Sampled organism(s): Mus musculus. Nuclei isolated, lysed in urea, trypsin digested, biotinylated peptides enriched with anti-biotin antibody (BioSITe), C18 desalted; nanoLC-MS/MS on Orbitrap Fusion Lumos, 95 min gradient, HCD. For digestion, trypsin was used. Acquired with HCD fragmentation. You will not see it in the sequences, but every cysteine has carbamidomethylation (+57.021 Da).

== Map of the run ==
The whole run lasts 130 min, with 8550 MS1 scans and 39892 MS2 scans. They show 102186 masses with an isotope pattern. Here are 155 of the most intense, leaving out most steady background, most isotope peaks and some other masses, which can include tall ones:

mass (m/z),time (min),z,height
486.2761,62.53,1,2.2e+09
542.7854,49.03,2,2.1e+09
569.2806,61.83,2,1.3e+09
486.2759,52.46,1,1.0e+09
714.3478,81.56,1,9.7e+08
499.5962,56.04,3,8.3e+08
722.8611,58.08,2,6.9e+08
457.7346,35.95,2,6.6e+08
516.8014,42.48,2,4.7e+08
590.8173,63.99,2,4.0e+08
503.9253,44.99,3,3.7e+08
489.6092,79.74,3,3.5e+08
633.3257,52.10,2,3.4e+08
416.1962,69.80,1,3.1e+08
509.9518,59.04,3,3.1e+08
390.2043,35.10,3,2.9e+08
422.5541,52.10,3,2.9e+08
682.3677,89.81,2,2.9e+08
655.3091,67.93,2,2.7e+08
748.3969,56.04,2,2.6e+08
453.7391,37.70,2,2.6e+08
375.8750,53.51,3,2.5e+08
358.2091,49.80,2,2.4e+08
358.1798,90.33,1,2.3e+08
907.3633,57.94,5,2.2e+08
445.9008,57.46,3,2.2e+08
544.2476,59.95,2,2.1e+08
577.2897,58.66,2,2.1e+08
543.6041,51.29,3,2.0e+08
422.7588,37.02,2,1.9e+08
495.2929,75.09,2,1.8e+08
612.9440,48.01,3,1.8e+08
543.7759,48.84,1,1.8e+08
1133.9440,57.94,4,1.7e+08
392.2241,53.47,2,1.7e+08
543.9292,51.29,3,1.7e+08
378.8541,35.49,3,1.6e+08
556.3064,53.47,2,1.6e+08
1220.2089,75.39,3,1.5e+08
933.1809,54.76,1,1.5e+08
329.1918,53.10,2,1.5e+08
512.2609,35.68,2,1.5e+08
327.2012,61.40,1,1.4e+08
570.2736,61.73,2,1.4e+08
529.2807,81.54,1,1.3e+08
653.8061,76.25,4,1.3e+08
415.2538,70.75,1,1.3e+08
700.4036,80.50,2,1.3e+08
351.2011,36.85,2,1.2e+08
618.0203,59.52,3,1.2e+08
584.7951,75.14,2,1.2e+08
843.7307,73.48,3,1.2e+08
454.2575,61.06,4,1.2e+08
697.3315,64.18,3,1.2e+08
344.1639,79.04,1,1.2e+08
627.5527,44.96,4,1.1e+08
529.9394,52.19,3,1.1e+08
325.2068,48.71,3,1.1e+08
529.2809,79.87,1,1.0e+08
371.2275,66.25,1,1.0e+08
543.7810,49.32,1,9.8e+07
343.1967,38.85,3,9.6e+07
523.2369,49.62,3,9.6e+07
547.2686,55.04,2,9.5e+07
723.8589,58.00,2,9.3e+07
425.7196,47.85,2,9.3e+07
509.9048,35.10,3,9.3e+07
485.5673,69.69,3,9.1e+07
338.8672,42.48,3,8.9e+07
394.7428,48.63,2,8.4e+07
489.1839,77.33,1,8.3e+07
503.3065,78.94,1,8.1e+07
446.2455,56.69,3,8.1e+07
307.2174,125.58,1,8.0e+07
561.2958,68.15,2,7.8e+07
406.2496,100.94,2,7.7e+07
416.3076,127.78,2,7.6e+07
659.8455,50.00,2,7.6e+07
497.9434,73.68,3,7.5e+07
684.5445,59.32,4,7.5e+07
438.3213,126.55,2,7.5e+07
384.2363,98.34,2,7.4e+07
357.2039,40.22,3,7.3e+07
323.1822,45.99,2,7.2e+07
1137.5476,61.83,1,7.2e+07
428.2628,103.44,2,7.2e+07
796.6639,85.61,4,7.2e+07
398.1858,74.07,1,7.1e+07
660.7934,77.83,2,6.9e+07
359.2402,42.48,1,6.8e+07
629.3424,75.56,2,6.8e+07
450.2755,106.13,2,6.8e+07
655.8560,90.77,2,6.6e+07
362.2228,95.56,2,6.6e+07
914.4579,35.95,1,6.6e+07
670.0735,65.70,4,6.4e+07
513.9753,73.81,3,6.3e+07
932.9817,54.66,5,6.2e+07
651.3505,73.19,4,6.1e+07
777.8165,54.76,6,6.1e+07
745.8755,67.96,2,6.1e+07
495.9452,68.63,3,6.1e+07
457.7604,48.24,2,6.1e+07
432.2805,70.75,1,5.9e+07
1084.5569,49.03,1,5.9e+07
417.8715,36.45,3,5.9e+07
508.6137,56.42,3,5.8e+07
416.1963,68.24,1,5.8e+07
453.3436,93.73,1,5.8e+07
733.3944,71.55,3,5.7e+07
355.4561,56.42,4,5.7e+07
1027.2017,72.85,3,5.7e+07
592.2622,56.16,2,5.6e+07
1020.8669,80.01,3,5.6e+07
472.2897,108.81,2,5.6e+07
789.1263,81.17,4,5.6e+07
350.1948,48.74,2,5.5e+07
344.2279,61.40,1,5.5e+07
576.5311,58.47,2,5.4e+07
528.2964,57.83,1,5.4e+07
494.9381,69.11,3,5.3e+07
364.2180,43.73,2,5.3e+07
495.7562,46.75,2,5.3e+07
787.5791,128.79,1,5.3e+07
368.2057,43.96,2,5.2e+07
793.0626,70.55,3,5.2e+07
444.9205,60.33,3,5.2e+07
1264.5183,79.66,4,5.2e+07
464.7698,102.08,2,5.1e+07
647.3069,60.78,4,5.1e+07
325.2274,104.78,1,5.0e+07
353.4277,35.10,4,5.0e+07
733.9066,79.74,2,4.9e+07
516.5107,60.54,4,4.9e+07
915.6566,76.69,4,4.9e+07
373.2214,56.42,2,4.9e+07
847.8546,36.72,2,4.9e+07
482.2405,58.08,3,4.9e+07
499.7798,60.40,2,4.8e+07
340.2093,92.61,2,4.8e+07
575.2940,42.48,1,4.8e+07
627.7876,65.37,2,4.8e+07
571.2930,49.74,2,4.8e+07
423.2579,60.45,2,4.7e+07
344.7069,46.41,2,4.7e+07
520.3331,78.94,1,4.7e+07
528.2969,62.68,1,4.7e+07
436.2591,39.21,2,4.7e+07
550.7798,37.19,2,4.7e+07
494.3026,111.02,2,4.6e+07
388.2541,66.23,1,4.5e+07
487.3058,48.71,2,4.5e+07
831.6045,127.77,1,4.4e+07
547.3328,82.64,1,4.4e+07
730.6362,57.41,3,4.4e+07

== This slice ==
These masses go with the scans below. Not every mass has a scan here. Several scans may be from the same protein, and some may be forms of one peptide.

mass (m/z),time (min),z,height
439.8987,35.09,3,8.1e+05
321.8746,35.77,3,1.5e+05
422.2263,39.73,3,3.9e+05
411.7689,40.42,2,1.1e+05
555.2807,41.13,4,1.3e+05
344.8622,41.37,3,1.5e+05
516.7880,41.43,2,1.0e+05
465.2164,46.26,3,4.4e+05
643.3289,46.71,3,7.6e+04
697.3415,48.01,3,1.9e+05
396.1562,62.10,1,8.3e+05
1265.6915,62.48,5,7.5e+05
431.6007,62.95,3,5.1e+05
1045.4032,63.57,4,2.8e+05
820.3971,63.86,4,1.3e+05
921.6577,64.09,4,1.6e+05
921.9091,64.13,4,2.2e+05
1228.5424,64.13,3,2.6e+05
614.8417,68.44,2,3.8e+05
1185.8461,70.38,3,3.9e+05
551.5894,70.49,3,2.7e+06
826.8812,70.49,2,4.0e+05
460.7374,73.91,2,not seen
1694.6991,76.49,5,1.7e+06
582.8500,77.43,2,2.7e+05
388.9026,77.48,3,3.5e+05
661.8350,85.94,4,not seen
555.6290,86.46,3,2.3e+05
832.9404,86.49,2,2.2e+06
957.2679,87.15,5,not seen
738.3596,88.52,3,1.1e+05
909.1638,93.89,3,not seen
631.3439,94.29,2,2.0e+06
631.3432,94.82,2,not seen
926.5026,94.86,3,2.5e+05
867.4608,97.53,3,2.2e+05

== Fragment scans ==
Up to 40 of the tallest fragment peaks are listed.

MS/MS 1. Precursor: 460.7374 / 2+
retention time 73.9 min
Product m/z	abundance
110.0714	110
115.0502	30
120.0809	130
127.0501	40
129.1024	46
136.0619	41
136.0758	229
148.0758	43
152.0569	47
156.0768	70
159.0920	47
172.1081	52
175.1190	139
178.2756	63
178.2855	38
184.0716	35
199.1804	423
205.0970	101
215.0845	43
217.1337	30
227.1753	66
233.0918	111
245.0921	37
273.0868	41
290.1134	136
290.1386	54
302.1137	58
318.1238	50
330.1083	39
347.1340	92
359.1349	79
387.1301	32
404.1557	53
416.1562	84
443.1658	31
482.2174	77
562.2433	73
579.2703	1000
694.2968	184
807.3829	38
Ranked matches:
#1 LIDPFCR: 99%
Source protein: Ribosomal RNA processing protein 1 homolog B (Rrp1b, Q91YK2)
Assigned peaks: 120.0809 [Imm-F], 175.1190 [y1+], 199.1804 [a2+], 227.1753 [b2+], 290.1386 [y4++], 318.1238 [y2-NH3+], 482.2174 [y3+], 562.2433 [y4-NH3+], 579.2703 [y4+], 694.2968 [y5+], 807.3829 [y6+]

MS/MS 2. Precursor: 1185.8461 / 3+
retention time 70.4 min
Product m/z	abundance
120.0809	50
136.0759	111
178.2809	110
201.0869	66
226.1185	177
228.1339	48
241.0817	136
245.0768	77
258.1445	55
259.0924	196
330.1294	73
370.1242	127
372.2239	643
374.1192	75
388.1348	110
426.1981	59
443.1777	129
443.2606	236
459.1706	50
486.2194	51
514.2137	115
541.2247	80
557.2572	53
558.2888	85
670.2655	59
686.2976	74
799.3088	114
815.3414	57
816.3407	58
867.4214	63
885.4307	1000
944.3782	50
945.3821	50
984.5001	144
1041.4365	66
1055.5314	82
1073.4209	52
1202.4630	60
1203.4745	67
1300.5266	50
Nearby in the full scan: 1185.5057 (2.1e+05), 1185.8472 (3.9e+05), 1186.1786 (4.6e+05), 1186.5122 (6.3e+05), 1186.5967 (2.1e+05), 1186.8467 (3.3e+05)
Ranked matches:
#1 GAVAEEEEEEEPAAGEDEELEEEAVPTEDAPQK: 90%
Source protein: Small subunit processome component 20 homolog (Utp20, Q5XG71)
Assigned peaks: 201.0869 [internal AE], 226.1185 [internal PQ], 228.1339 [b3+], 241.0817 [internal EE-H2O], 245.0768 [internal ED], 258.1445 [y2-NH3+], 259.0924 [internal EE], 330.1294 [internal AEE], 370.1242 [internal EEE-H2O], 372.2239 [y3+], 374.1192 [internal EDE], 388.1348 [internal EEE], 426.1981 [internal PAAGE], 443.1777 [internal PTED], 443.2606 [y4+], 459.1706 [internal AEEE], 514.2137 [internal PTEDA], 541.2247 [internal PAAGED], 557.2572 [b6+], 558.2888 [y5+], 686.2976 [b7+], 815.3414 [b8+], 816.3407 [b8+ M+1], 867.4214 [y8-H2O+], 885.4307 [y8+], 944.3782 [b9+], 945.3821 [b9+ M+1], 984.5001 [y9+], 1055.5314 [y10+], 1073.4209 [b10+], 1202.4630 [b11+], 1203.4745 [b11+ M+1]

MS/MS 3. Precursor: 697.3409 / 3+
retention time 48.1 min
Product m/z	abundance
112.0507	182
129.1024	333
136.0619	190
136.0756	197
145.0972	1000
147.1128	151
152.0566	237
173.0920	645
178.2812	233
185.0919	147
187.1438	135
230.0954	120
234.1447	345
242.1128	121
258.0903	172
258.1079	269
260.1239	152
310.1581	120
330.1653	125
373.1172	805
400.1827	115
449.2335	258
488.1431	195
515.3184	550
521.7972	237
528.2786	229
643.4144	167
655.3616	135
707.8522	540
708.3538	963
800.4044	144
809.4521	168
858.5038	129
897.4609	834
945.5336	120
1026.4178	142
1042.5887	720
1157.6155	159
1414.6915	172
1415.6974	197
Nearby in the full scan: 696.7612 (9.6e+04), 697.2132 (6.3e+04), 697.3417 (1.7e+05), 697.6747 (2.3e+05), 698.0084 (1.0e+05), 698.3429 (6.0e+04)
Ranked matches:
#1 TASSTLDPCDPSSQKPAISK: 99%
Source protein: Ribosomal RNA processing protein 1 homolog B (Rrp1b, Q91YK2)
Assigned peaks: 129.1024 [y1-H2O+], 145.0972 [a2+], 147.1128 [y1+], 173.0920 [b2+], 185.0919 [internal PS], 230.0954 [internal PC-CO], 234.1447 [y2+], 242.1128 [b3-H2O+], 258.0903 [internal PC], 260.1239 [b3+], 330.1653 [internal TLD], 373.1172 [internal DPC], 400.1827 [internal PSSQ], 488.1431 [internal DPCD], 515.3184 [y5+], 521.7972 [y10++], 528.2786 [internal PSSQK], 643.4144 [y6+], 707.8522 [y13++], 858.5038 [y8+], 945.5336 [y9+], 1042.5887 [y10+], 1157.6155 [y11+], 1414.6915 [y13+], 1415.6974 [y13+ M+1]

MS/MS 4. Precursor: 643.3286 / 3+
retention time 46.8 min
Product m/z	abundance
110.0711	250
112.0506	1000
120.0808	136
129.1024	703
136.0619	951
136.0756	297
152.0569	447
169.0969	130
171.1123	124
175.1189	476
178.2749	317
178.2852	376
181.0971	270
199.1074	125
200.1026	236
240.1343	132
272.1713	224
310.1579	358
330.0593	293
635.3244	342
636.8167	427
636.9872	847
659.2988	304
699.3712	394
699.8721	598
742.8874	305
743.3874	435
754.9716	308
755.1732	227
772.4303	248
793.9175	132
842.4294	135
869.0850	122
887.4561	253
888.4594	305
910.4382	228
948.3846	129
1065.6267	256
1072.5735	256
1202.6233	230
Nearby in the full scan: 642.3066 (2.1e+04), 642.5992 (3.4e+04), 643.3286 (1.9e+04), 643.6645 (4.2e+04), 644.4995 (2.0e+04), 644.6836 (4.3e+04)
Ranked matches:
#1 SGTPTSPVEGKDGQTTLPR: 90%
Source protein: Ribosomal RNA processing protein 1 homolog B (Rrp1b, Q91YK2)
Assigned peaks: 175.1189 [y1+], 272.1713 [y2+], 699.3712 [y13++], 699.8721 [y13++ M+1], 742.8874 [y14++], 743.3874 [y14++ M+1], 772.4303 [y7+], 887.4561 [y8+], 1072.5735 [y10+]

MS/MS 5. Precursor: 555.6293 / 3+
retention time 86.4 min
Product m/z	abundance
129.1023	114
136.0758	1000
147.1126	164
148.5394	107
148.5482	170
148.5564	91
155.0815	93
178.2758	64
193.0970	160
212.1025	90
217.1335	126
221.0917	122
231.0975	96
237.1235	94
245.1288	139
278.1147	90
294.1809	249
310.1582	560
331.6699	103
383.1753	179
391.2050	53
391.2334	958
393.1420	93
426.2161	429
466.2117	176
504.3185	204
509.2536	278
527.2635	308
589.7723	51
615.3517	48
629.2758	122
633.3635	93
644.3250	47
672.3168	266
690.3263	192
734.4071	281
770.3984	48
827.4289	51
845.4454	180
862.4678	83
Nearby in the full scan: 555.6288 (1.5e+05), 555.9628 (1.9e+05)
Ranked matches:
#1 AK[Biotin]TYIQTELPFK: 90%
Source protein: Protein Wiz (Wiz, O88286)
Assigned peaks: 129.1023 [y1-H2O+], 136.0758 [Imm-Y], 147.1126 [y1+], 217.1335 [internal PF-CO], 231.0975 [internal TE], 245.1288 [internal PF], 294.1809 [y2+], 391.2334 [y3+], 426.2161 [b2+], 504.3185 [y4+], 509.2536 [b3-H2O+], 527.2635 [b3+], 615.3517 [y5-H2O+], 633.3635 [y5+], 672.3168 [b4-H2O+], 690.3263 [b4+], 734.4071 [y6+], 845.4454 [y7-NH3+], 862.4678 [y7+]

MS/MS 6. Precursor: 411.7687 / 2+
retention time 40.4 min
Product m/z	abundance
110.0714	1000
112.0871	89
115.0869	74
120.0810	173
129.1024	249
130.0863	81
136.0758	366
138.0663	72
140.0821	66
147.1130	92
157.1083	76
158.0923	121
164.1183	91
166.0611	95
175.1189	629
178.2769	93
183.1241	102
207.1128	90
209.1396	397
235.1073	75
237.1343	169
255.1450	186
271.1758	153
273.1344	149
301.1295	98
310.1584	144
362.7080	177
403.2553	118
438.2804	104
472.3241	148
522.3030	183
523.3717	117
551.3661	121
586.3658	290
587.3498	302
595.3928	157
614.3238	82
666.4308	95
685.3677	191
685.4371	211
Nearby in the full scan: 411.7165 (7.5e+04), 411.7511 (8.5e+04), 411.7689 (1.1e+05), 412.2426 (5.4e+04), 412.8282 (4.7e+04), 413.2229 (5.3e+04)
Ranked matches:
#1 RAPLLPR: 50%
#2 RAPILPR: 50%
I/L variants: identical fragment masses.
Source protein: DNA-binding protein Rfx5 (Rfx5, Q9JL61) (or a close relative)
Assigned peaks for the leading candidate: 112.0871 [Imm-R-NH3], 157.1083 [y1-H2O+], 158.0923 [y1-NH3+], 175.1189 [y1+], 255.1450 [y2-NH3+], 403.2553 [parent-NH3++], 438.2804 [b4+], 523.3717 [a5+], 551.3661 [b5+], 595.3928 [y5+], 666.4308 [y6+]

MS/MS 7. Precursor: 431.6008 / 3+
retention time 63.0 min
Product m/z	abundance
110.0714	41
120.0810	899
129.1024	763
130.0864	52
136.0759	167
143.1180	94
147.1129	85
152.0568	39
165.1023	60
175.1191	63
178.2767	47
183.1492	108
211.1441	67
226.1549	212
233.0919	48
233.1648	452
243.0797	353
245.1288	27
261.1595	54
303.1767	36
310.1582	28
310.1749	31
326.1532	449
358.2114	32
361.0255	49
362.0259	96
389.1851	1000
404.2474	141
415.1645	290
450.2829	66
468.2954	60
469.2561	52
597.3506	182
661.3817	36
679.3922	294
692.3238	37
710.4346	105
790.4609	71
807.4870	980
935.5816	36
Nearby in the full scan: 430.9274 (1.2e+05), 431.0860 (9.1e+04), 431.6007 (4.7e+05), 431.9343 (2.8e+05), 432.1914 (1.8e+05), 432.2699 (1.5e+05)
Ranked matches:
#1 FLPKPLFFRK: 99%
Source protein: Ribosomal RNA processing protein 1 homolog B (Rrp1b, Q91YK2)
Assigned peaks: 120.0810 [Imm-F], 129.1024 [y1-H2O+], 130.0864 [y1-NH3+], 147.1129 [y1+], 183.1492 [internal LP-CO], 211.1441 [internal LP], 226.1549 [internal PK], 233.1648 [a2+], 261.1595 [b2+], 358.2114 [b3+], 404.2474 [y6++], 450.2829 [y3+], 468.2954 [y7++], 597.3506 [y4+], 661.3817 [internal PLFFR], 710.4346 [y5+], 790.4609 [y6-NH3+], 807.4870 [y6+], 935.5816 [y7+]

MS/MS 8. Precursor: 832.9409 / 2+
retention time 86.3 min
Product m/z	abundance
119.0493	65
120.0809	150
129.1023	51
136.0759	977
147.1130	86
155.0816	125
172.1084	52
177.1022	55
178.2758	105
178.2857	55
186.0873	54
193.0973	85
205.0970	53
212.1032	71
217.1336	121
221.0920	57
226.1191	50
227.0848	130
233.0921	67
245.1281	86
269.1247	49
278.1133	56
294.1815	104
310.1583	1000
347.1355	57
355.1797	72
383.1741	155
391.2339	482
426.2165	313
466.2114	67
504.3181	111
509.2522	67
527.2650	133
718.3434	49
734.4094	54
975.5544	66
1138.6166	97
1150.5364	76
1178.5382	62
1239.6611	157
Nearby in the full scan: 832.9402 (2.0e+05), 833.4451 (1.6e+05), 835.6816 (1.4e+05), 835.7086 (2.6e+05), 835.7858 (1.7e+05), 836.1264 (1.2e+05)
Same neutral mass as scan 5, at another charge and at about the same time. Shared peaks include scan 5's b2+, b3+, y1+, y2+, y3+, y4+ and y6+.
Ranked matches:
#1 AK[Biotin]TYIQTELPFK: 90%
Source protein: Protein Wiz (Wiz, O88286)
Assigned peaks: 120.0809 [Imm-F], 129.1023 [y1-H2O+], 136.0759 [Imm-Y], 147.1130 [y1+], 217.1336 [internal PF-CO], 245.1281 [internal PF], 294.1815 [y2+], 391.2339 [y3+], 426.2165 [b2+], 504.3181 [y4+], 509.2522 [b3-H2O+], 527.2650 [b3+], 734.4094 [y6+], 975.5544 [y8+], 1138.6166 [y9+], 1239.6611 [y10+]

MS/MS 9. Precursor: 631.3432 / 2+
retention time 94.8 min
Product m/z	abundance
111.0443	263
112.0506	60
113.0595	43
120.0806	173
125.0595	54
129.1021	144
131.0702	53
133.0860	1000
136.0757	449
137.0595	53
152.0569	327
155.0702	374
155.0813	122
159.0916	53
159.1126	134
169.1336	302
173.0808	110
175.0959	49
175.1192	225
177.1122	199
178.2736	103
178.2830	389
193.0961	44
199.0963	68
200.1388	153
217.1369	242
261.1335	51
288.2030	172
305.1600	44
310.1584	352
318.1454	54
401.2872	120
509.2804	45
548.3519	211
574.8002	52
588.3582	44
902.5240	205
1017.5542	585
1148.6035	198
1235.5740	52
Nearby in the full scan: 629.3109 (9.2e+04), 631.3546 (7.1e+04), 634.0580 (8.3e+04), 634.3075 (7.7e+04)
Ranked matches:
#1 LMDK[Biotin]FLIR: 90%
Source protein: E3 ubiquitin-protein ligase RAD18 (Rad18, Q9QXK2)
Assigned peaks: 120.0806 [Imm-F], 175.1192 [y1+], 217.1369 [a2+], 288.2030 [y2+], 401.2872 [y3+], 509.2804 [y6++], 548.3519 [y4+], 574.8002 [y7++], 902.5240 [y5+], 1017.5542 [y6+], 1148.6035 [y7+]

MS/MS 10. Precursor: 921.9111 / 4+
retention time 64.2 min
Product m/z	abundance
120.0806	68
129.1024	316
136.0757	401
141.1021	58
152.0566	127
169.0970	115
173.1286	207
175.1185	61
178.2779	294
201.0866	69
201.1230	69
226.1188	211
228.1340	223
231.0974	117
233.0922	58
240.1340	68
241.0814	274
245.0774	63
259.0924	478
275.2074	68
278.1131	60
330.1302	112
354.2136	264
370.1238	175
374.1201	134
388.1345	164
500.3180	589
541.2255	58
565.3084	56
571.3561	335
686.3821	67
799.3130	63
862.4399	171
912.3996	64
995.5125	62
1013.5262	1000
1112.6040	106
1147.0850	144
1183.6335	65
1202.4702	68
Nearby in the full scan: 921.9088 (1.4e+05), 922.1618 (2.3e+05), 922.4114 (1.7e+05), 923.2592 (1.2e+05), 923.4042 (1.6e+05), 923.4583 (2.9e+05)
Ranked matches:
#1 GAVAEEEEEEEPAAGEDEELEEEAVPTEDAPQKK selected as M+1: 90%
Source protein: Small subunit processome component 20 homolog (Utp20, Q5XG71)
Assigned peaks: 129.1024 [y1-H2O+], 228.1340 [b3+], 240.1340 [internal PAA], 275.2074 [y2+], 330.1302 [internal AEE], 354.2136 [internal PQK], 370.1238 [internal EEE-H2O], 374.1201 [internal EDE], 388.1345 [internal EEE], 500.3180 [y4+], 541.2255 [internal PAAGED], 571.3561 [y5+], 686.3821 [y6+], 995.5125 [y9-H2O+], 1013.5262 [y9+], 1112.6040 [y10+], 1183.6335 [y11+], 1202.4702 [b11+]

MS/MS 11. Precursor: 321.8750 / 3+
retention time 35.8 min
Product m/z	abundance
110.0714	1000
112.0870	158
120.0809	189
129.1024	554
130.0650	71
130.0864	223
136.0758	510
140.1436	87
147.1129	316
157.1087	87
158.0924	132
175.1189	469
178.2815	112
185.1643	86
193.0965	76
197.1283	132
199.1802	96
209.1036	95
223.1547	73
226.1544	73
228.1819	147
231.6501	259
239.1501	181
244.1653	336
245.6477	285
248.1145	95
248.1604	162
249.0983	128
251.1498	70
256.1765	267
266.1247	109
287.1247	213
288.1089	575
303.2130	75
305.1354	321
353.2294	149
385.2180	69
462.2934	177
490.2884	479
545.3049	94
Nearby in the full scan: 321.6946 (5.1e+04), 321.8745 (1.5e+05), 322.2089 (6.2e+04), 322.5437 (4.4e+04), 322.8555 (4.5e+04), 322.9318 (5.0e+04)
Ranked matches:
#1 RVPHLLTK: 99%
Source protein: ATPase family gene 2 protein homolog A (Afg2a, Q3UMC0)
Assigned peaks: 110.0714 [Imm-H], 112.0870 [Imm-R-NH3], 120.0809 [b2-NH3++], 129.1024 [y1-H2O+], 130.0864 [y1-NH3+], 147.1129 [y1+], 228.1819 [a2+], 239.1501 [b2-NH3+], 245.6477 [b4++], 248.1604 [y2+], 256.1765 [b2+], 353.2294 [b3+], 462.2934 [a4+], 490.2884 [b4+]

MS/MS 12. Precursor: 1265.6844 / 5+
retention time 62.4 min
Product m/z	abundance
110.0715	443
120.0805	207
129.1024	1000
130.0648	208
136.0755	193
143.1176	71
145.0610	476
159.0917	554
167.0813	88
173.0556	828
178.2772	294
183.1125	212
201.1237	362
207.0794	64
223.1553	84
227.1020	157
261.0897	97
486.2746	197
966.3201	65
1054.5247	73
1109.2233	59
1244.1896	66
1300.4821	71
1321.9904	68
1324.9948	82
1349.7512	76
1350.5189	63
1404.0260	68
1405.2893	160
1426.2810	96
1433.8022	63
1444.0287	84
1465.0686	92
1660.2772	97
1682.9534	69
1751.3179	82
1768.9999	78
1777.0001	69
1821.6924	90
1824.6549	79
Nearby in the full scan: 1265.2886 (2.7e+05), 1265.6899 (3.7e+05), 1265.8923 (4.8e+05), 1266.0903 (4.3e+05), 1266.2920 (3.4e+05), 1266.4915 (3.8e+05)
Ranked matches: none found

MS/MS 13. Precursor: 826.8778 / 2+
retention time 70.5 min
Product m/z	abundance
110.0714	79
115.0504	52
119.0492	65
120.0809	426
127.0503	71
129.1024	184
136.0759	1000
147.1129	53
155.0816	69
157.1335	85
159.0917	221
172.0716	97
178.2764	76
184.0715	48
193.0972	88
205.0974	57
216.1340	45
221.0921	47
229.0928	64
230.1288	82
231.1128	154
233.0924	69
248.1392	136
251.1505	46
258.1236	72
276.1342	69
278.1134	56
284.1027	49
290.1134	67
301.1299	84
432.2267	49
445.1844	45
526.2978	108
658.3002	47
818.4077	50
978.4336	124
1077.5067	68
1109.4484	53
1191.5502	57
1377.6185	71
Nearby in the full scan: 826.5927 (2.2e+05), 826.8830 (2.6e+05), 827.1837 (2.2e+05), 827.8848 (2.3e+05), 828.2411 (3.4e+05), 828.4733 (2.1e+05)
Ranked matches:
#1 QFWNVCYEHLEK: 99%
Source protein: Small subunit processome component 20 homolog (Utp20, Q5XG71)
Assigned peaks: 110.0714 [Imm-H], 120.0809 [Imm-F], 129.1024 [y1-H2O+], 136.0759 [Imm-Y], 147.1129 [y1+], 159.0917 [Imm-W], 248.1392 [a2+], 251.1505 [internal HL], 258.1236 [b2-H2O+], 276.1342 [b2+], 301.1299 [internal WN], 445.1844 [b3-NH3+], 526.2978 [y4+], 658.3002 [b5-NH3+], 818.4077 [y6+], 978.4336 [y7+], 1077.5067 [y8+], 1109.4484 [b8-H2O+], 1191.5502 [y9+], 1377.6185 [b10+]

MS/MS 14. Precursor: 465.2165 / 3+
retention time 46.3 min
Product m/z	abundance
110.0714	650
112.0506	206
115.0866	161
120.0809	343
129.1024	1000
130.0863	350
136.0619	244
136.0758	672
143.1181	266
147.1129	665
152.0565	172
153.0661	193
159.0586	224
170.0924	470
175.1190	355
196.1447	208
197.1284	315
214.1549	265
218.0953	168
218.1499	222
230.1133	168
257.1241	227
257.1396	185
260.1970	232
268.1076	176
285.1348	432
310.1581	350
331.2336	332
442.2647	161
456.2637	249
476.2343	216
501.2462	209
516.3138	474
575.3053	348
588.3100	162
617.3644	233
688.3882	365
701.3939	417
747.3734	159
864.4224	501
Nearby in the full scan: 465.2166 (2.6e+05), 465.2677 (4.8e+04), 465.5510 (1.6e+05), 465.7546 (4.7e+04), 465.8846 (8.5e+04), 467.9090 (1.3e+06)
Ranked matches:
#1 NMFHSCTGQALK: 99%
Source protein: Small subunit processome component 20 homolog (Utp20, Q5XG71)
Assigned peaks: 110.0714 [Imm-H], 120.0809 [Imm-F], 129.1024 [y1-H2O+], 130.0863 [y1-NH3+], 147.1129 [y1+], 218.0953 [a2+], 257.1241 [internal GQA], 260.1970 [y2+], 331.2336 [y3+], 442.2647 [y4-NH3+], 501.2462 [y9++], 516.3138 [y5+], 617.3644 [y6+], 864.4224 [y8+]

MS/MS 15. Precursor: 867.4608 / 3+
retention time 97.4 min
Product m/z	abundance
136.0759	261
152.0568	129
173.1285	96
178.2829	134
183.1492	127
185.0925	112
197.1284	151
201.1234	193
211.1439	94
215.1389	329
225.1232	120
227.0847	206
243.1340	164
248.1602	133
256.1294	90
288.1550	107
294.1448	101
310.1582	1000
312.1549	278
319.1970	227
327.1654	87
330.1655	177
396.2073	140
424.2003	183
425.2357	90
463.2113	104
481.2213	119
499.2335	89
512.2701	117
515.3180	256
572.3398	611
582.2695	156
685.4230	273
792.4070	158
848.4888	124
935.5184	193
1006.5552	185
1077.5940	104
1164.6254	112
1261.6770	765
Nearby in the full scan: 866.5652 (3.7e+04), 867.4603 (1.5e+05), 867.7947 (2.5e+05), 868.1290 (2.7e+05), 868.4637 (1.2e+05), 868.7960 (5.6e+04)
Ranked matches:
#1 ELSLSPITGSK[Biotin]PSAASYLGPVATK: 90%
Source protein: Protein Wiz (Wiz, O88286)
Assigned peaks: 136.0759 [Imm-Y], 183.1492 [internal PI-CO], 185.0925 [internal SP], 197.1284 [internal PV], 201.1234 [y4-NH3++], 211.1439 [internal PI], 215.1389 [a2+], 225.1232 [b2-H2O+], 243.1340 [b2+], 248.1602 [y2+], 256.1294 [internal PSA], 288.1550 [internal SLS], 312.1549 [b3-H2O+], 319.1970 [y3+], 327.1654 [internal PSAA], 330.1655 [b3+], 425.2357 [b4-H2O+], 481.2213 [internal GSK[Biotin]-H2O], 499.2335 [internal GSK[Biotin]], 512.2701 [b5-H2O+], 515.3180 [y5+], 572.3398 [y6+], 685.4230 [y7+], 848.4888 [y8+], 935.5184 [y9+], 1006.5552 [y10+], 1077.5940 [y11+], 1164.6254 [y12+], 1261.6770 [y13+]

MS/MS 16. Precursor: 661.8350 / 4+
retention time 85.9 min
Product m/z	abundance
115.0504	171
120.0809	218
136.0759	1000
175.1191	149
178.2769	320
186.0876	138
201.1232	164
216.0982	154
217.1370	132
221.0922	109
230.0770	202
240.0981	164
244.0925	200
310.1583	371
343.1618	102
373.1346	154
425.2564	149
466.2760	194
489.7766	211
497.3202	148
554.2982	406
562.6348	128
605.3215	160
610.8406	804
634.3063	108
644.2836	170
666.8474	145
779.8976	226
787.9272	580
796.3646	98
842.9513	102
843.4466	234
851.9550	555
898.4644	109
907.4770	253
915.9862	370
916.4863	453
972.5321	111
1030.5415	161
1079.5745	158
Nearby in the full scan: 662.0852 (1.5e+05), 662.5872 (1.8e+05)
Ranked matches:
#1 GGEEVNDLQQK[Biotin]LEEVRQPPPR: 90%
Source protein: Protein Wiz (Wiz, O88286)
Assigned peaks: 115.0504 [b2+], 175.1191 [y1+], 216.0982 [a3+], 230.0770 [internal ND], 244.0925 [b3+], 343.1618 [internal EVN], 373.1346 [b4+], 425.2564 [y7++], 466.2760 [y4+], 489.7766 [y8++], 554.2982 [y9++], 610.8406 [y10++], 787.9272 [y11++], 842.9513 [y12-H2O++], 843.4466 [y12-NH3++], 851.9550 [y12++], 907.4770 [y13-NH3++], 915.9862 [y13++], 916.4863 [y13++ M+1], 972.5321 [y14++]

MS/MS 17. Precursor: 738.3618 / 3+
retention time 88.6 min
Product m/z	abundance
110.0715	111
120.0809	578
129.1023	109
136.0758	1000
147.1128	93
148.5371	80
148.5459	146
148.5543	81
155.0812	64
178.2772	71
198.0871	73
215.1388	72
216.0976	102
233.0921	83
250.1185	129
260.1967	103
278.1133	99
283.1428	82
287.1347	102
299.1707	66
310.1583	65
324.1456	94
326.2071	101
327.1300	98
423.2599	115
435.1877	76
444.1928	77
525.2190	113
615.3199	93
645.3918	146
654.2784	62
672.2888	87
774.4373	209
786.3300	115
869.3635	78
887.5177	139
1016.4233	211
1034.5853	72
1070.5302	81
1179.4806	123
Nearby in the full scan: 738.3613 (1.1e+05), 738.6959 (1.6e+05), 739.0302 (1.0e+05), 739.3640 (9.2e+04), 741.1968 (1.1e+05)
Ranked matches:
#1 HWNSFNTEYFLESQAVIK: 99%
Source protein: Aprataxin (Aptx, Q7TQC5)
Assigned peaks: 110.0715 [Imm-H], 120.0809 [Imm-F], 129.1023 [y1-H2O+], 136.0758 [Imm-Y], 147.1128 [y1+], 198.0871 [internal NT-H2O], 216.0976 [internal NT], 260.1967 [y2+], 287.1347 [internal SQA], 299.1707 [internal QAV], 324.1456 [b2+], 435.1877 [b7-H2O++], 444.1928 [b7++], 525.2190 [b4+], 645.3918 [y6+], 654.2784 [b5-H2O+], 672.2888 [b5+], 774.4373 [y7+], 786.3300 [b6+], 869.3635 [b7-H2O+], 887.5177 [y8+], 1016.4233 [b8+], 1034.5853 [y9+], 1179.4806 [b9+]

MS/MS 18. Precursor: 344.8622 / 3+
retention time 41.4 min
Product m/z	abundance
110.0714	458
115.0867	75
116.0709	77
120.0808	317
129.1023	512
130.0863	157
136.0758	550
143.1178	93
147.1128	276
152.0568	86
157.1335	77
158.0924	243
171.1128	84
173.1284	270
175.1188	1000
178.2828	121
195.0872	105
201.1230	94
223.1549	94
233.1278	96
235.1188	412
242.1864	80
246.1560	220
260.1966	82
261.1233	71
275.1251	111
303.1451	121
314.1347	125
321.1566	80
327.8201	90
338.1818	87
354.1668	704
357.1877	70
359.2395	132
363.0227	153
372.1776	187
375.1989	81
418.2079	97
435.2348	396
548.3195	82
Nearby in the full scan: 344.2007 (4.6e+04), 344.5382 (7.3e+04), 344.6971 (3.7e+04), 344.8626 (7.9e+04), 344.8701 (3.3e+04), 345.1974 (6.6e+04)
Ranked matches:
#1 HPHILPYR: 99%
Source protein: Small subunit processome component 20 homolog (Utp20, Q5XG71)
Assigned peaks: 110.0714 [Imm-H], 136.0758 [Imm-Y], 158.0924 [y1-NH3+], 175.1188 [y1+], 233.1278 [internal PY-CO], 235.1188 [b2+], 261.1233 [internal PY], 321.1566 [y2-NH3+], 338.1818 [y2+], 354.1668 [b3-H2O+], 372.1776 [b3+], 418.2079 [y3-NH3+], 435.2348 [y3+], 548.3195 [y4+]

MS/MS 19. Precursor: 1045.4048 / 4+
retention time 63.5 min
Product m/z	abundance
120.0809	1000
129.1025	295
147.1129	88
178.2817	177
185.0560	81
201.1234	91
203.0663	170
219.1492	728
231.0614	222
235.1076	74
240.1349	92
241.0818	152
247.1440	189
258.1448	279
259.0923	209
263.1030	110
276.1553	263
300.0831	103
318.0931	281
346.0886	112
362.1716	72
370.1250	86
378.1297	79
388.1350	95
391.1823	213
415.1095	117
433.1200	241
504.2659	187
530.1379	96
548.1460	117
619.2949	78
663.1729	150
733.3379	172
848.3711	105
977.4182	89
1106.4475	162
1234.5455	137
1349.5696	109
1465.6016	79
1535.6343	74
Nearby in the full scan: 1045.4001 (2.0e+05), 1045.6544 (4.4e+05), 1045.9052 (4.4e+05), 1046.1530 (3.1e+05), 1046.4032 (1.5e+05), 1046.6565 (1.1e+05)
Ranked matches:
#1 VFDDDSDDIEEEEEADEKECEDADDKEEDNDIDEK: 90%
Source protein: 17S U2 SnRNP complex component HTATSF1 (Htatsf1, Q8BGC0)
Assigned peaks: 120.0809 [Imm-F], 129.1025 [y1-H2O+], 147.1129 [y1+], 185.0560 [internal DS-H2O], 203.0663 [internal DS], 219.1492 [a2+], 231.0614 [internal DD], 235.1076 [internal FD-CO], 241.0818 [internal EE-H2O], 247.1440 [b2+], 258.1448 [y2-H2O+], 259.0923 [internal EE], 263.1030 [internal FD], 276.1553 [y2+], 300.0831 [internal DDS-H2O], 318.0931 [internal DDS], 346.0886 [internal DDD], 362.1716 [b3+], 370.1250 [internal EEE-H2O], 378.1297 [internal FDD], 388.1350 [internal EEE], 391.1823 [y3+], 433.1200 [internal DDDS], 504.2659 [y4+], 619.2949 [y5+], 733.3379 [y6+], 848.3711 [y7+], 1106.4475 [y9+], 1234.5455 [y10+], 1349.5696 [y11+], 1535.6343 [y13+]

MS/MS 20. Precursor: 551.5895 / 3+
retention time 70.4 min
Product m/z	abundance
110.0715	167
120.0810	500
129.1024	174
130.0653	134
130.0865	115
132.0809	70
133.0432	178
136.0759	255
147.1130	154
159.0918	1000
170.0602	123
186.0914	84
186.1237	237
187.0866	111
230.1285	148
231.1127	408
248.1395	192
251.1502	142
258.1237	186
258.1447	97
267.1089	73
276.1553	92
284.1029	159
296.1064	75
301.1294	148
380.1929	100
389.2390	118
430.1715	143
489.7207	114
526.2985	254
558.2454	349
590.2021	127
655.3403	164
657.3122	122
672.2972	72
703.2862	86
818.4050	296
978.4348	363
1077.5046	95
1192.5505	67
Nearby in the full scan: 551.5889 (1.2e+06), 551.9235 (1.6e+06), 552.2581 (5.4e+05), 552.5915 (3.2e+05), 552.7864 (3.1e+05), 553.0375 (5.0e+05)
The same neutral mass as scan 13, at another charge and at about the same time. Recurring here: scan 13's y1+, y4+, y6+, y7+ and y8+.
Ranked matches:
#1 QFWNVCYEHLEK: 99%
Source protein: Small subunit processome component 20 homolog (Utp20, Q5XG71)
Assigned peaks: 110.0715 [Imm-H], 120.0810 [Imm-F], 129.1024 [y1-H2O+], 130.0865 [y1-NH3+], 133.0432 [Imm-C(cam)], 136.0759 [Imm-Y], 147.1130 [y1+], 159.0918 [Imm-W], 248.1395 [a2+], 251.1502 [internal HL], 258.1237 [b2-H2O+], 258.1447 [y2-H2O+], 267.1089 [internal EH], 276.1553 [y2+], 301.1294 [internal WN], 380.1929 [internal EHL], 389.2390 [y3+], 430.1715 [internal YEH], 489.7207 [y7++], 526.2985 [y4+], 558.2454 [b4-H2O+], 590.2021 [internal CYEH], 655.3403 [y5+], 657.3122 [b5-H2O+], 818.4050 [y6+], 978.4348 [y7+], 1077.5046 [y8+]

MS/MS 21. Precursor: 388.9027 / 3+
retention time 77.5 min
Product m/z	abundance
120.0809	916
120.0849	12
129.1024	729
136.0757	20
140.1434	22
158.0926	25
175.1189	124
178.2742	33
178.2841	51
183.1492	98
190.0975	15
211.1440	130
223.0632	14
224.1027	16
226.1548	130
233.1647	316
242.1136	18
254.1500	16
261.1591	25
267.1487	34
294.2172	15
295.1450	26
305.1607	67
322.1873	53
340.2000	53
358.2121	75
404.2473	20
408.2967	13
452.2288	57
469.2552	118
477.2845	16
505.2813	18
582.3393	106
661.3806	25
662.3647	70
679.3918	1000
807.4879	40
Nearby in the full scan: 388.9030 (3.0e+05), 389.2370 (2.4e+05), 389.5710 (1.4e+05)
Relative to scan 7, this peptide measures about 128.09 Da lighter. Shared peaks include that scan's b2+ and b3+. Moved by the same mass, divided by the ion's charge: scan 7's y3+ to 322.1873 (y2+ here), y4+ to 469.2552 (y3+ here), y5+ to 582.3393 (y4+ here), y6+ to 679.3918 (y5+ here), y6++ to 340.2000 (y5++ here).
Ranked matches:
#1 FLPKPLFFR: 99%
Source protein: Ribosomal RNA processing protein 1 homolog B (Rrp1b, Q91YK2)
Assigned peaks: 120.0809 [Imm-F], 158.0926 [y1-NH3+], 175.1189 [y1+], 183.1492 [internal LP-CO], 211.1440 [internal LP], 226.1548 [internal PK], 233.1647 [a2+], 261.1591 [b2+], 267.1487 [internal FF-CO], 295.1450 [internal FF], 305.1607 [y2-NH3+], 322.1873 [y2+], 340.2000 [y5++], 358.2121 [b3+], 404.2473 [y6++], 452.2288 [y3-NH3+], 469.2552 [y3+], 505.2813 [internal PLFF], 582.3393 [y4+], 662.3647 [y5-NH3+], 679.3918 [y5+], 807.4879 [y6+]

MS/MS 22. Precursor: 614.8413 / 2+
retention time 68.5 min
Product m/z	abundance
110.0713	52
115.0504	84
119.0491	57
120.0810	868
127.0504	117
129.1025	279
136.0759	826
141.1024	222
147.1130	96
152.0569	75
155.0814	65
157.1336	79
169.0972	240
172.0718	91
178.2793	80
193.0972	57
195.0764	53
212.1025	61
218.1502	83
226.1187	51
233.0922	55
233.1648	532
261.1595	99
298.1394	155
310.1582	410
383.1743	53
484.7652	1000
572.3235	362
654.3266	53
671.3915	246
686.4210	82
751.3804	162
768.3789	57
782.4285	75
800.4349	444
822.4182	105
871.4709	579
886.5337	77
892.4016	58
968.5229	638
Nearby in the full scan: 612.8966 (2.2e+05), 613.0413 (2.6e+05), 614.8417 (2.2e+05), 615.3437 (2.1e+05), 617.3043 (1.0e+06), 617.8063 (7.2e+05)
Ranked matches:
#1 FLPAEVK[Biotin]AK: 90%
Source protein: Protein Wiz (Wiz, O88286)
Assigned peaks: 120.0810 [Imm-F], 129.1025 [y1-H2O+], 141.1024 [internal PA-CO], 147.1130 [y1+], 169.0972 [internal PA], 218.1502 [y2+], 233.1648 [a2+], 261.1595 [b2+], 298.1394 [internal PAE], 484.7652 [y7++], 572.3235 [y3+], 654.3266 [internal AEVK[Biotin]], 671.3915 [y4+], 751.3804 [internal PAEVK[Biotin]], 782.4285 [y5-H2O+], 800.4349 [y5+], 822.4182 [internal PAEVK[Biotin]A], 871.4709 [y6+], 968.5229 [y7+]

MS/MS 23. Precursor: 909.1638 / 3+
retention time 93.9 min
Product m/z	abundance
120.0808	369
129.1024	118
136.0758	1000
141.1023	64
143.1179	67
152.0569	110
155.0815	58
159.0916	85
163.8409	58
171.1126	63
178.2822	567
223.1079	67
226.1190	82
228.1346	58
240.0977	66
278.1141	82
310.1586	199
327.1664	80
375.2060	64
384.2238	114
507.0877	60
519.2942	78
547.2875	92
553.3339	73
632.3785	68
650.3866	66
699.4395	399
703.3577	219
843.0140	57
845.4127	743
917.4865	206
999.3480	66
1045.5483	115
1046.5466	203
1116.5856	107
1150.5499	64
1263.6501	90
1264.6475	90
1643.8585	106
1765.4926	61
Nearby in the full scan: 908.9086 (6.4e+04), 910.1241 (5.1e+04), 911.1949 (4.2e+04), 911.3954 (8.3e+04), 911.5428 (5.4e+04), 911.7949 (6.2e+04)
Ranked matches:
#1 GISNLELNKLPSPVFAQTLK[Biotin]SSR: 30%
#2 none of these: 70%
Source protein: M-phase phosphoprotein 8 (Mphosph8, Q3TYA6), if the peptide is right
Assigned peaks: 120.0808 [Imm-F], 143.1179 [a2+], 171.1126 [b2+], 703.3577 [y4+], 917.4865 [y6+], 1045.5483 [y7+], 1116.5856 [y8+], 1263.6501 [y9+], 1264.6475 [y9+ M+1], 1643.8585 [y13+]

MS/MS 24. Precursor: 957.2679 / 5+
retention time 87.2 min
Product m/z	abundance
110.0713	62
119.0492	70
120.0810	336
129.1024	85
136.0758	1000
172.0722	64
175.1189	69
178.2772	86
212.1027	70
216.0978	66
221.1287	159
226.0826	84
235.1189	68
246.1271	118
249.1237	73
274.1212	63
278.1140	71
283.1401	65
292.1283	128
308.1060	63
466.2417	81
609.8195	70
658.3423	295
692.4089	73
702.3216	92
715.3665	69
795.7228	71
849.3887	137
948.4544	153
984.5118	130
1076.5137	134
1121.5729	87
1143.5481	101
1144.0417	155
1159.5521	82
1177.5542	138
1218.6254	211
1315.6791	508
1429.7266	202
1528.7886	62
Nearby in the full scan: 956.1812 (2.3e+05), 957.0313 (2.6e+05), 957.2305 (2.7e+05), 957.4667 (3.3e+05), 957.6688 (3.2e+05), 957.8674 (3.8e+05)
Ranked matches:
#1 TFTSQHFVQTPNKPDVTNENVFCIYQSAVNPPHYELIYQR: 90%
Source protein: Transmembrane protein 209 (Tmem209, Q8BRG8)
Assigned peaks: 110.0713 [Imm-H], 120.0810 [Imm-F], 136.0758 [Imm-Y], 175.1189 [y1+], 212.1027 [internal PN], 216.0978 [internal SQ], 221.1287 [a2+], 235.1189 [internal PH], 246.1271 [internal CI-CO], 249.1237 [b2+], 274.1212 [internal CI], 292.1283 [internal YQ], 308.1060 [internal FC], 466.2417 [y3+], 609.8195 [y9++], 658.3423 [y10++], 692.4089 [y5+], 702.3216 [b6+], 715.3665 [y11++], 795.7228 [b21+++], 849.3887 [b7+], 948.4544 [b8+], 984.5118 [y7+], 1076.5137 [b9+], 1121.5729 [y8+], 1143.5481 [b20++], 1144.0417 [b20++ M+1], 1159.5521 [b10-H2O+], 1177.5542 [b10+], 1218.6254 [y9+], 1315.6791 [y10+], 1429.7266 [y11+], 1528.7886 [y12+]

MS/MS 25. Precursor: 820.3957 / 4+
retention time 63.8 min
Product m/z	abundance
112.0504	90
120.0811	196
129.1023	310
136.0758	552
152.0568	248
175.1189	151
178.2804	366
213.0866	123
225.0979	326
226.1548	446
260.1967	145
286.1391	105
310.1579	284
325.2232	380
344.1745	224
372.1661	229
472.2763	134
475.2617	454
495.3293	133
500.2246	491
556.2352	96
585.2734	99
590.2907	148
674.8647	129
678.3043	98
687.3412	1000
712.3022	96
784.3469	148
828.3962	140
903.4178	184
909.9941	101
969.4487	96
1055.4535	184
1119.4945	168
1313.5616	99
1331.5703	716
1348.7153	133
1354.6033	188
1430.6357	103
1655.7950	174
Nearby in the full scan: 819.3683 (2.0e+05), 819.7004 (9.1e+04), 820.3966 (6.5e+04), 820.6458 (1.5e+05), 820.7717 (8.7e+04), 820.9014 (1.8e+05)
Ranked matches:
#1 SHFQPDTQNLDAVAVPKVPDSESEPDTAQR: 99%
Source protein: Ribosomal RNA processing protein 1 homolog B (Rrp1b, Q91YK2)
Assigned peaks: 120.0811 [Imm-F], 175.1189 [y1+], 213.0866 [internal PD], 225.0979 [b2+], 226.1548 [internal PK], 286.1391 [internal DAV], 325.2232 [internal VPK], 344.1745 [y6++], 372.1661 [b3+], 475.2617 [y4+], 500.2246 [b4+], 556.2352 [internal PDTQN], 590.2907 [y5+], 687.3412 [y6+], 712.3022 [b6+], 828.3962 [y15++], 903.4178 [y8+], 1055.4535 [b9+], 1119.4945 [y10+], 1313.5616 [y12-H2O+], 1331.5703 [y12+], 1354.6033 [b12+], 1430.6357 [y13+], 1655.7950 [y15+]

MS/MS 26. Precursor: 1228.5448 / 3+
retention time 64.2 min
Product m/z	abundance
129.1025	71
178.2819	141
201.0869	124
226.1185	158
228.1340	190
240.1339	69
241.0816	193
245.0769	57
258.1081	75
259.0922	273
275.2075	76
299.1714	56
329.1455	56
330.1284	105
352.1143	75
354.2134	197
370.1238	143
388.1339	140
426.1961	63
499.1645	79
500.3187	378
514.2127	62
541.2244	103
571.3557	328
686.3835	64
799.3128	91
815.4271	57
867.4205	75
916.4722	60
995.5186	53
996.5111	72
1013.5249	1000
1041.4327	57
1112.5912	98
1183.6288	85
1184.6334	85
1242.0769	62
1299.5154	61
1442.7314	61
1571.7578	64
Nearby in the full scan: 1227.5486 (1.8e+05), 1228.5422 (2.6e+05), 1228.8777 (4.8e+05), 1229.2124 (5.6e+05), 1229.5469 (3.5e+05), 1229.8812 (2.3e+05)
Compared with scan 2, the neutral mass is about 128.10 Da heavier. Recurring here: scan 2's b3+. Moved by the same mass: that scan's y3+ to 500.3187 (y4+ here), y4+ to 571.3557 (y5+ here), y5+ to 686.3835 (y6+ here), y8+ to 1013.5249 (y9+ here), y9+ to 1112.5912 (y10+ here).
Ranked matches:
#1 GAVAEEEEEEEPAAGEDEELEEEAVPTEDAPQKK: 90%
Source protein: Small subunit processome component 20 homolog (Utp20, Q5XG71)
Assigned peaks: 129.1025 [y1-H2O+], 201.0869 [internal AE], 226.1185 [internal PQ], 228.1340 [b3+], 240.1339 [internal PAA], 241.0816 [internal EE-H2O], 245.0769 [internal ED], 258.1081 [internal AGE], 259.0922 [internal EE], 275.2075 [y2+], 299.1714 [b4+], 329.1455 [internal AAGE], 330.1284 [internal AEE], 354.2134 [internal PQK], 370.1238 [internal EEE-H2O], 388.1339 [internal EEE], 426.1961 [internal PAAGE], 500.3187 [y4+], 514.2127 [internal PTEDA], 541.2244 [internal PAAGED], 571.3557 [y5+], 686.3835 [y6+], 815.4271 [y7+], 916.4722 [y8+], 995.5186 [y9-H2O+], 1013.5249 [y9+], 1112.5912 [y10+], 1183.6288 [y11+], 1184.6334 [y11+ M+1], 1299.5154 [b12+]

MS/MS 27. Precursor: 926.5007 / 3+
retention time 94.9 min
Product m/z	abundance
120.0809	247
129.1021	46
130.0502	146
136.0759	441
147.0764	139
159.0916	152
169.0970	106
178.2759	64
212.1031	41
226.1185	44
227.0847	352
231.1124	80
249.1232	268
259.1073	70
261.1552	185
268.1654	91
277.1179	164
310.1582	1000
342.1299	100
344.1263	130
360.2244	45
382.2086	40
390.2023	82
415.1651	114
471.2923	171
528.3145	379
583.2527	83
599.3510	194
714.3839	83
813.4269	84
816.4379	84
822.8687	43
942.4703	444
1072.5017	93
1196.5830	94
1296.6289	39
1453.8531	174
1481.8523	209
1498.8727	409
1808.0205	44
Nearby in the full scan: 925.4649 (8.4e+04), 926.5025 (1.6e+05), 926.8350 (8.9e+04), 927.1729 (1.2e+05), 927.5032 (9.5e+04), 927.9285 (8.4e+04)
Ranked matches:
#1 EFLAGAARPGLLTLAK[Biotin]PMDAPAVNK: 40%
#2 none of these: 60%
Source protein: Protein Wiz (Wiz, O88286), if the peptide is right
Assigned peaks: 120.0809 [Imm-F], 129.1021 [y1-H2O+], 249.1232 [a2+], 259.1073 [b2-H2O+], 261.1552 [y2+], 268.1654 [internal PGL], 277.1179 [b2+], 344.1263 [internal PMD], 360.2244 [y3+], 382.2086 [internal PAVN], 390.2023 [b3+], 415.1651 [internal PMDA], 528.3145 [y5+], 583.2527 [internal PMDAPA], 599.3510 [y6+], 714.3839 [y7+], 816.4379 [b8+], 942.4703 [y9+], 1453.8531 [a15+], 1481.8523 [b15+]

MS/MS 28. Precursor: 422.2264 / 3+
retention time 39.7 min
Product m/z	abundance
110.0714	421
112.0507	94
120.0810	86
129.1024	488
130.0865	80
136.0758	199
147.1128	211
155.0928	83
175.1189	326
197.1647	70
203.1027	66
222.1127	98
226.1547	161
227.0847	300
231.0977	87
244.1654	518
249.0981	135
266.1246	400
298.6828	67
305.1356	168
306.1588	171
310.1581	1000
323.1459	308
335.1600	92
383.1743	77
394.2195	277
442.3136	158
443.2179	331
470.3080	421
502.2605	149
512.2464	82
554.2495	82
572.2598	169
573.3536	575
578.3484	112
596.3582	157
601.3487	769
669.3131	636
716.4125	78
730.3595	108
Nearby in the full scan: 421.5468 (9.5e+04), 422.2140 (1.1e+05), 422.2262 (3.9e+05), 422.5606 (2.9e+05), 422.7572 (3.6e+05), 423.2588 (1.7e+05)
Ranked matches:
#1 KLK[Biotin]PEHMR: 90%
Source protein: Protein Wiz (Wiz, O88286)
Assigned peaks: 110.0714 [Imm-H], 175.1189 [y1+], 222.1127 [y3++], 298.6828 [b3++], 306.1588 [y2+], 335.1600 [y5++], 443.2179 [y3+], 512.2464 [y6++], 554.2495 [y4-H2O+], 572.2598 [y4+], 578.3484 [b3-H2O+], 596.3582 [b3+], 669.3131 [y5+]

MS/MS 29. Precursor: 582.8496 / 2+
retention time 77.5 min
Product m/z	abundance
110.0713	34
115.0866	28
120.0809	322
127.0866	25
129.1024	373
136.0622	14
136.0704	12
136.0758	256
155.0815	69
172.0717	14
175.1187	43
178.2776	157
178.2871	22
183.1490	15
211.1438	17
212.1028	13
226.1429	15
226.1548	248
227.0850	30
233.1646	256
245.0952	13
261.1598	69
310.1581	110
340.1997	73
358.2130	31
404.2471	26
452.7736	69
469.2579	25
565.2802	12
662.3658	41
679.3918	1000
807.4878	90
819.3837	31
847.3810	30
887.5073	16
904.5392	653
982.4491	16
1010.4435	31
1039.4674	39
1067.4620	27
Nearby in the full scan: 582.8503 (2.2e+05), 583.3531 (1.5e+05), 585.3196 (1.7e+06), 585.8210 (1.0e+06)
Same neutral mass as scan 21, at another charge and at about the same time. The peaks in common include scan 21's b2+, b3+, y1+, y3+, y5+, y5++, y6+ and y6++.
Ranked matches:
#1 FLPKPLFFR: 99%
Source protein: Ribosomal RNA processing protein 1 homolog B (Rrp1b, Q91YK2)
Assigned peaks: 120.0809 [Imm-F], 175.1187 [y1+], 183.1490 [internal LP-CO], 211.1438 [internal LP], 226.1548 [internal PK], 233.1646 [a2+], 261.1598 [b2+], 340.1997 [y5++], 358.2130 [b3+], 404.2471 [y6++], 452.7736 [y7++], 469.2579 [y3+], 662.3658 [y5-NH3+], 679.3918 [y5+], 807.4878 [y6+], 887.5073 [y7-NH3+], 904.5392 [y7+]

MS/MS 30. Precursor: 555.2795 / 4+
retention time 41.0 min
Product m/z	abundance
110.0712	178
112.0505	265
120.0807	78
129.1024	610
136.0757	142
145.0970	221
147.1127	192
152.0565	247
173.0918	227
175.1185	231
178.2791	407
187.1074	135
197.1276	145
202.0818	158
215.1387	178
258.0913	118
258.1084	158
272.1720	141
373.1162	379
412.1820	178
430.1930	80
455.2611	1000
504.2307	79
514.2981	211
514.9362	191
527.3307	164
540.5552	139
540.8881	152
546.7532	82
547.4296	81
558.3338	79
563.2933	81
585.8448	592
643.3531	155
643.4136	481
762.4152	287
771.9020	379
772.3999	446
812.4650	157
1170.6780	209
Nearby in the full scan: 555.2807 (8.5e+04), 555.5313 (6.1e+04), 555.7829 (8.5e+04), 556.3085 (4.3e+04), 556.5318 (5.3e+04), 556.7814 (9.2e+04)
Against scan 3, this peptide measures about 128.09 Da heavier. Shared peaks include that scan's b2+ and y1+. Shifted by that mass, divided by the ion's charge: scan 3's y5+ to 643.4136 (y6+ here), y10+ to 1170.6780 (y11+ here), y10++ to 585.8448 (y11++ here), y13++ to 771.9020 (y14++ here).
Ranked matches:
#1 TASSTLDPCDPSSQKPAISKK: 90%
Source protein: Ribosomal RNA processing protein 1 homolog B (Rrp1b, Q91YK2)
Assigned peaks: 129.1024 [y1-H2O+], 145.0970 [a2+], 147.1127 [y1+], 173.0918 [b2+], 373.1162 [internal DPC], 430.1930 [b5-H2O+], 514.9362 [y14+++], 585.8448 [y11++], 643.3531 [y12++], 643.4136 [y6+], 771.9020 [y14++], 772.3999 [y14++ M+1], 1170.6780 [y11+]

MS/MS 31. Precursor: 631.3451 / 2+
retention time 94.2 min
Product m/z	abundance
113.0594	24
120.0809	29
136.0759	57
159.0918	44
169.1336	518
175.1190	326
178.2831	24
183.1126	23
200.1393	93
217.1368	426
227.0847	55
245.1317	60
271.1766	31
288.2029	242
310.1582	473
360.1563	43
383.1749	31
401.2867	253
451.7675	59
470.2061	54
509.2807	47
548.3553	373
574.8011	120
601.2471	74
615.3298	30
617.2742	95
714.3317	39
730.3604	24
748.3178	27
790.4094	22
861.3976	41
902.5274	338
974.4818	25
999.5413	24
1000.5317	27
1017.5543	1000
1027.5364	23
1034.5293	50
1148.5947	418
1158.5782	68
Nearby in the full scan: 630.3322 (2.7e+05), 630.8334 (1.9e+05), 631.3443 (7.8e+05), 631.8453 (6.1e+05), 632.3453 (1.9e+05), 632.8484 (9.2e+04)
Same precursor as scan 9. The peaks in common include scan 9's y2+, y3+, y4+, y5+, y6+, y6++, y7+ and y7++.
Ranked matches:
#1 LMDK[Biotin]FLIR: 90%
Source protein: E3 ubiquitin-protein ligase RAD18 (Rad18, Q9QXK2)
Assigned peaks: 120.0809 [Imm-F], 175.1190 [y1+], 217.1368 [a2+], 245.1317 [b2+], 271.1766 [y2-NH3+], 288.2029 [y2+], 360.1563 [b3+], 401.2867 [y3+], 451.7675 [y5++], 470.2061 [internal DK[Biotin]], 509.2807 [y6++], 548.3553 [y4+], 574.8011 [y7++], 601.2471 [internal MDK[Biotin]], 615.3298 [internal K[Biotin]FL], 617.2742 [internal DK[Biotin]F], 714.3317 [b4+], 730.3604 [internal DK[Biotin]FL], 748.3178 [internal MDK[Biotin]F], 861.3976 [b5+], 902.5274 [y5+], 974.4818 [b6+], 999.5413 [y6-H2O+], 1000.5317 [y6-NH3+], 1017.5543 [y6+], 1148.5947 [y7+]

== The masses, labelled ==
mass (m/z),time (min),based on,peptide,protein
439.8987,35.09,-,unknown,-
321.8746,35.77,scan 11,RVPHLLTK,Afg2a
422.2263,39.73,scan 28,KLK[Biotin]PEHMR,Wiz
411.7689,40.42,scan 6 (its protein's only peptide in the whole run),RAPLLPR (I or L uncertain),Rfx5 (or a close relative) (rests on one peptide)
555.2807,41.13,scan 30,TASSTLDPCDPSSQKPAISKK,Rrp1b
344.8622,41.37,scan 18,HPHILPYR,Utp20
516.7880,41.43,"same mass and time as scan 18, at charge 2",HPHILPYR,Utp20
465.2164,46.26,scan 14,NMFHSCTGQALK,Utp20
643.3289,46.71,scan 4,SGTPTSPVEGKDGQTTLPR,Rrp1b
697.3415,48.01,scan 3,TASSTLDPCDPSSQKPAISK,Rrp1b
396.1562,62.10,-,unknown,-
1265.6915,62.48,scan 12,unknown,-
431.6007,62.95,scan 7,FLPKPLFFRK,Rrp1b
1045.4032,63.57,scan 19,VFDDDSDDIEEEEEADEKECEDADDKEEDNDIDEK,Htatsf1
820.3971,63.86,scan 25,SHFQPDTQNLDAVAVPKVPDSESEPDTAQR,Rrp1b
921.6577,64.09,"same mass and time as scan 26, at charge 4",GAVAEEEEEEEPAAGEDEELEEEAVPTEDAPQKK,Utp20
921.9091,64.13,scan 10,GAVAEEEEEEEPAAGEDEELEEEAVPTEDAPQKK selected as M+1,Utp20
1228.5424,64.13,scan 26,GAVAEEEEEEEPAAGEDEELEEEAVPTEDAPQKK,Utp20
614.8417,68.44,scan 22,FLPAEVK[Biotin]AK,Wiz
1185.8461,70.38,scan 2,GAVAEEEEEEEPAAGEDEELEEEAVPTEDAPQK,Utp20
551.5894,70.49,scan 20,QFWNVCYEHLEK,Utp20
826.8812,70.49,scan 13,QFWNVCYEHLEK,Utp20
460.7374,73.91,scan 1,LIDPFCR,Rrp1b
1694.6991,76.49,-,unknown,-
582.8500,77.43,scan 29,FLPKPLFFR,Rrp1b
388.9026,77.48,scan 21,FLPKPLFFR,Rrp1b
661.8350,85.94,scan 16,GGEEVNDLQQK[Biotin]LEEVRQPPPR,Wiz
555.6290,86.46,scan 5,AK[Biotin]TYIQTELPFK,Wiz
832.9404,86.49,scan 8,AK[Biotin]TYIQTELPFK,Wiz
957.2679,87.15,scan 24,TFTSQHFVQTPNKPDVTNENVFCIYQSAVNPPHYELIYQR,Tmem209
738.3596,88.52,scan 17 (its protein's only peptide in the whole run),HWNSFNTEYFLESQAVIK,Aptx (rests on one peptide)
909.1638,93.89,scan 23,GISNLELNKLPSPVFAQTLK[Biotin]SSR (only a guess),"Mphosph8, if the peptide is right"
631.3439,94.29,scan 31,LMDK[Biotin]FLIR,Rad18
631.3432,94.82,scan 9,LMDK[Biotin]FLIR,Rad18
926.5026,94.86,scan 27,EFLAGAARPGLLTLAK[Biotin]PMDAPAVNK (only a guess),"Wiz, if the peptide is right"
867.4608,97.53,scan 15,ELSLSPITGSK[Biotin]PSAASYLGPVATK,Wiz

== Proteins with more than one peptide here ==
- Scans 1, 3, 4, 7, 21, 25, 29 and 30: 7 peptides of Ribosomal RNA processing protein 1 homolog B (Rrp1b, Q91YK2). These scans cover residues 192-198, 385-414, 523-541, 549-569 and 615-624 of its 724 residues.
- Scans 2, 10, 13, 14, 18, 20 and 26: 5 peptides of Small subunit processome component 20 homolog (Utp20, Q5XG71). These scans cover residues 237-248, 754-765, 873-906 and 966-973 of its 2788 residues.
- Scans 5, 8, 15, 16, 22 and 28: 5 peptides of Protein Wiz (Wiz, O88286). These scans cover residues 1208-1215, 1366-1389, 1397-1415 and 1583-1603 of its 1684 residues. Scan 27 may belong here too.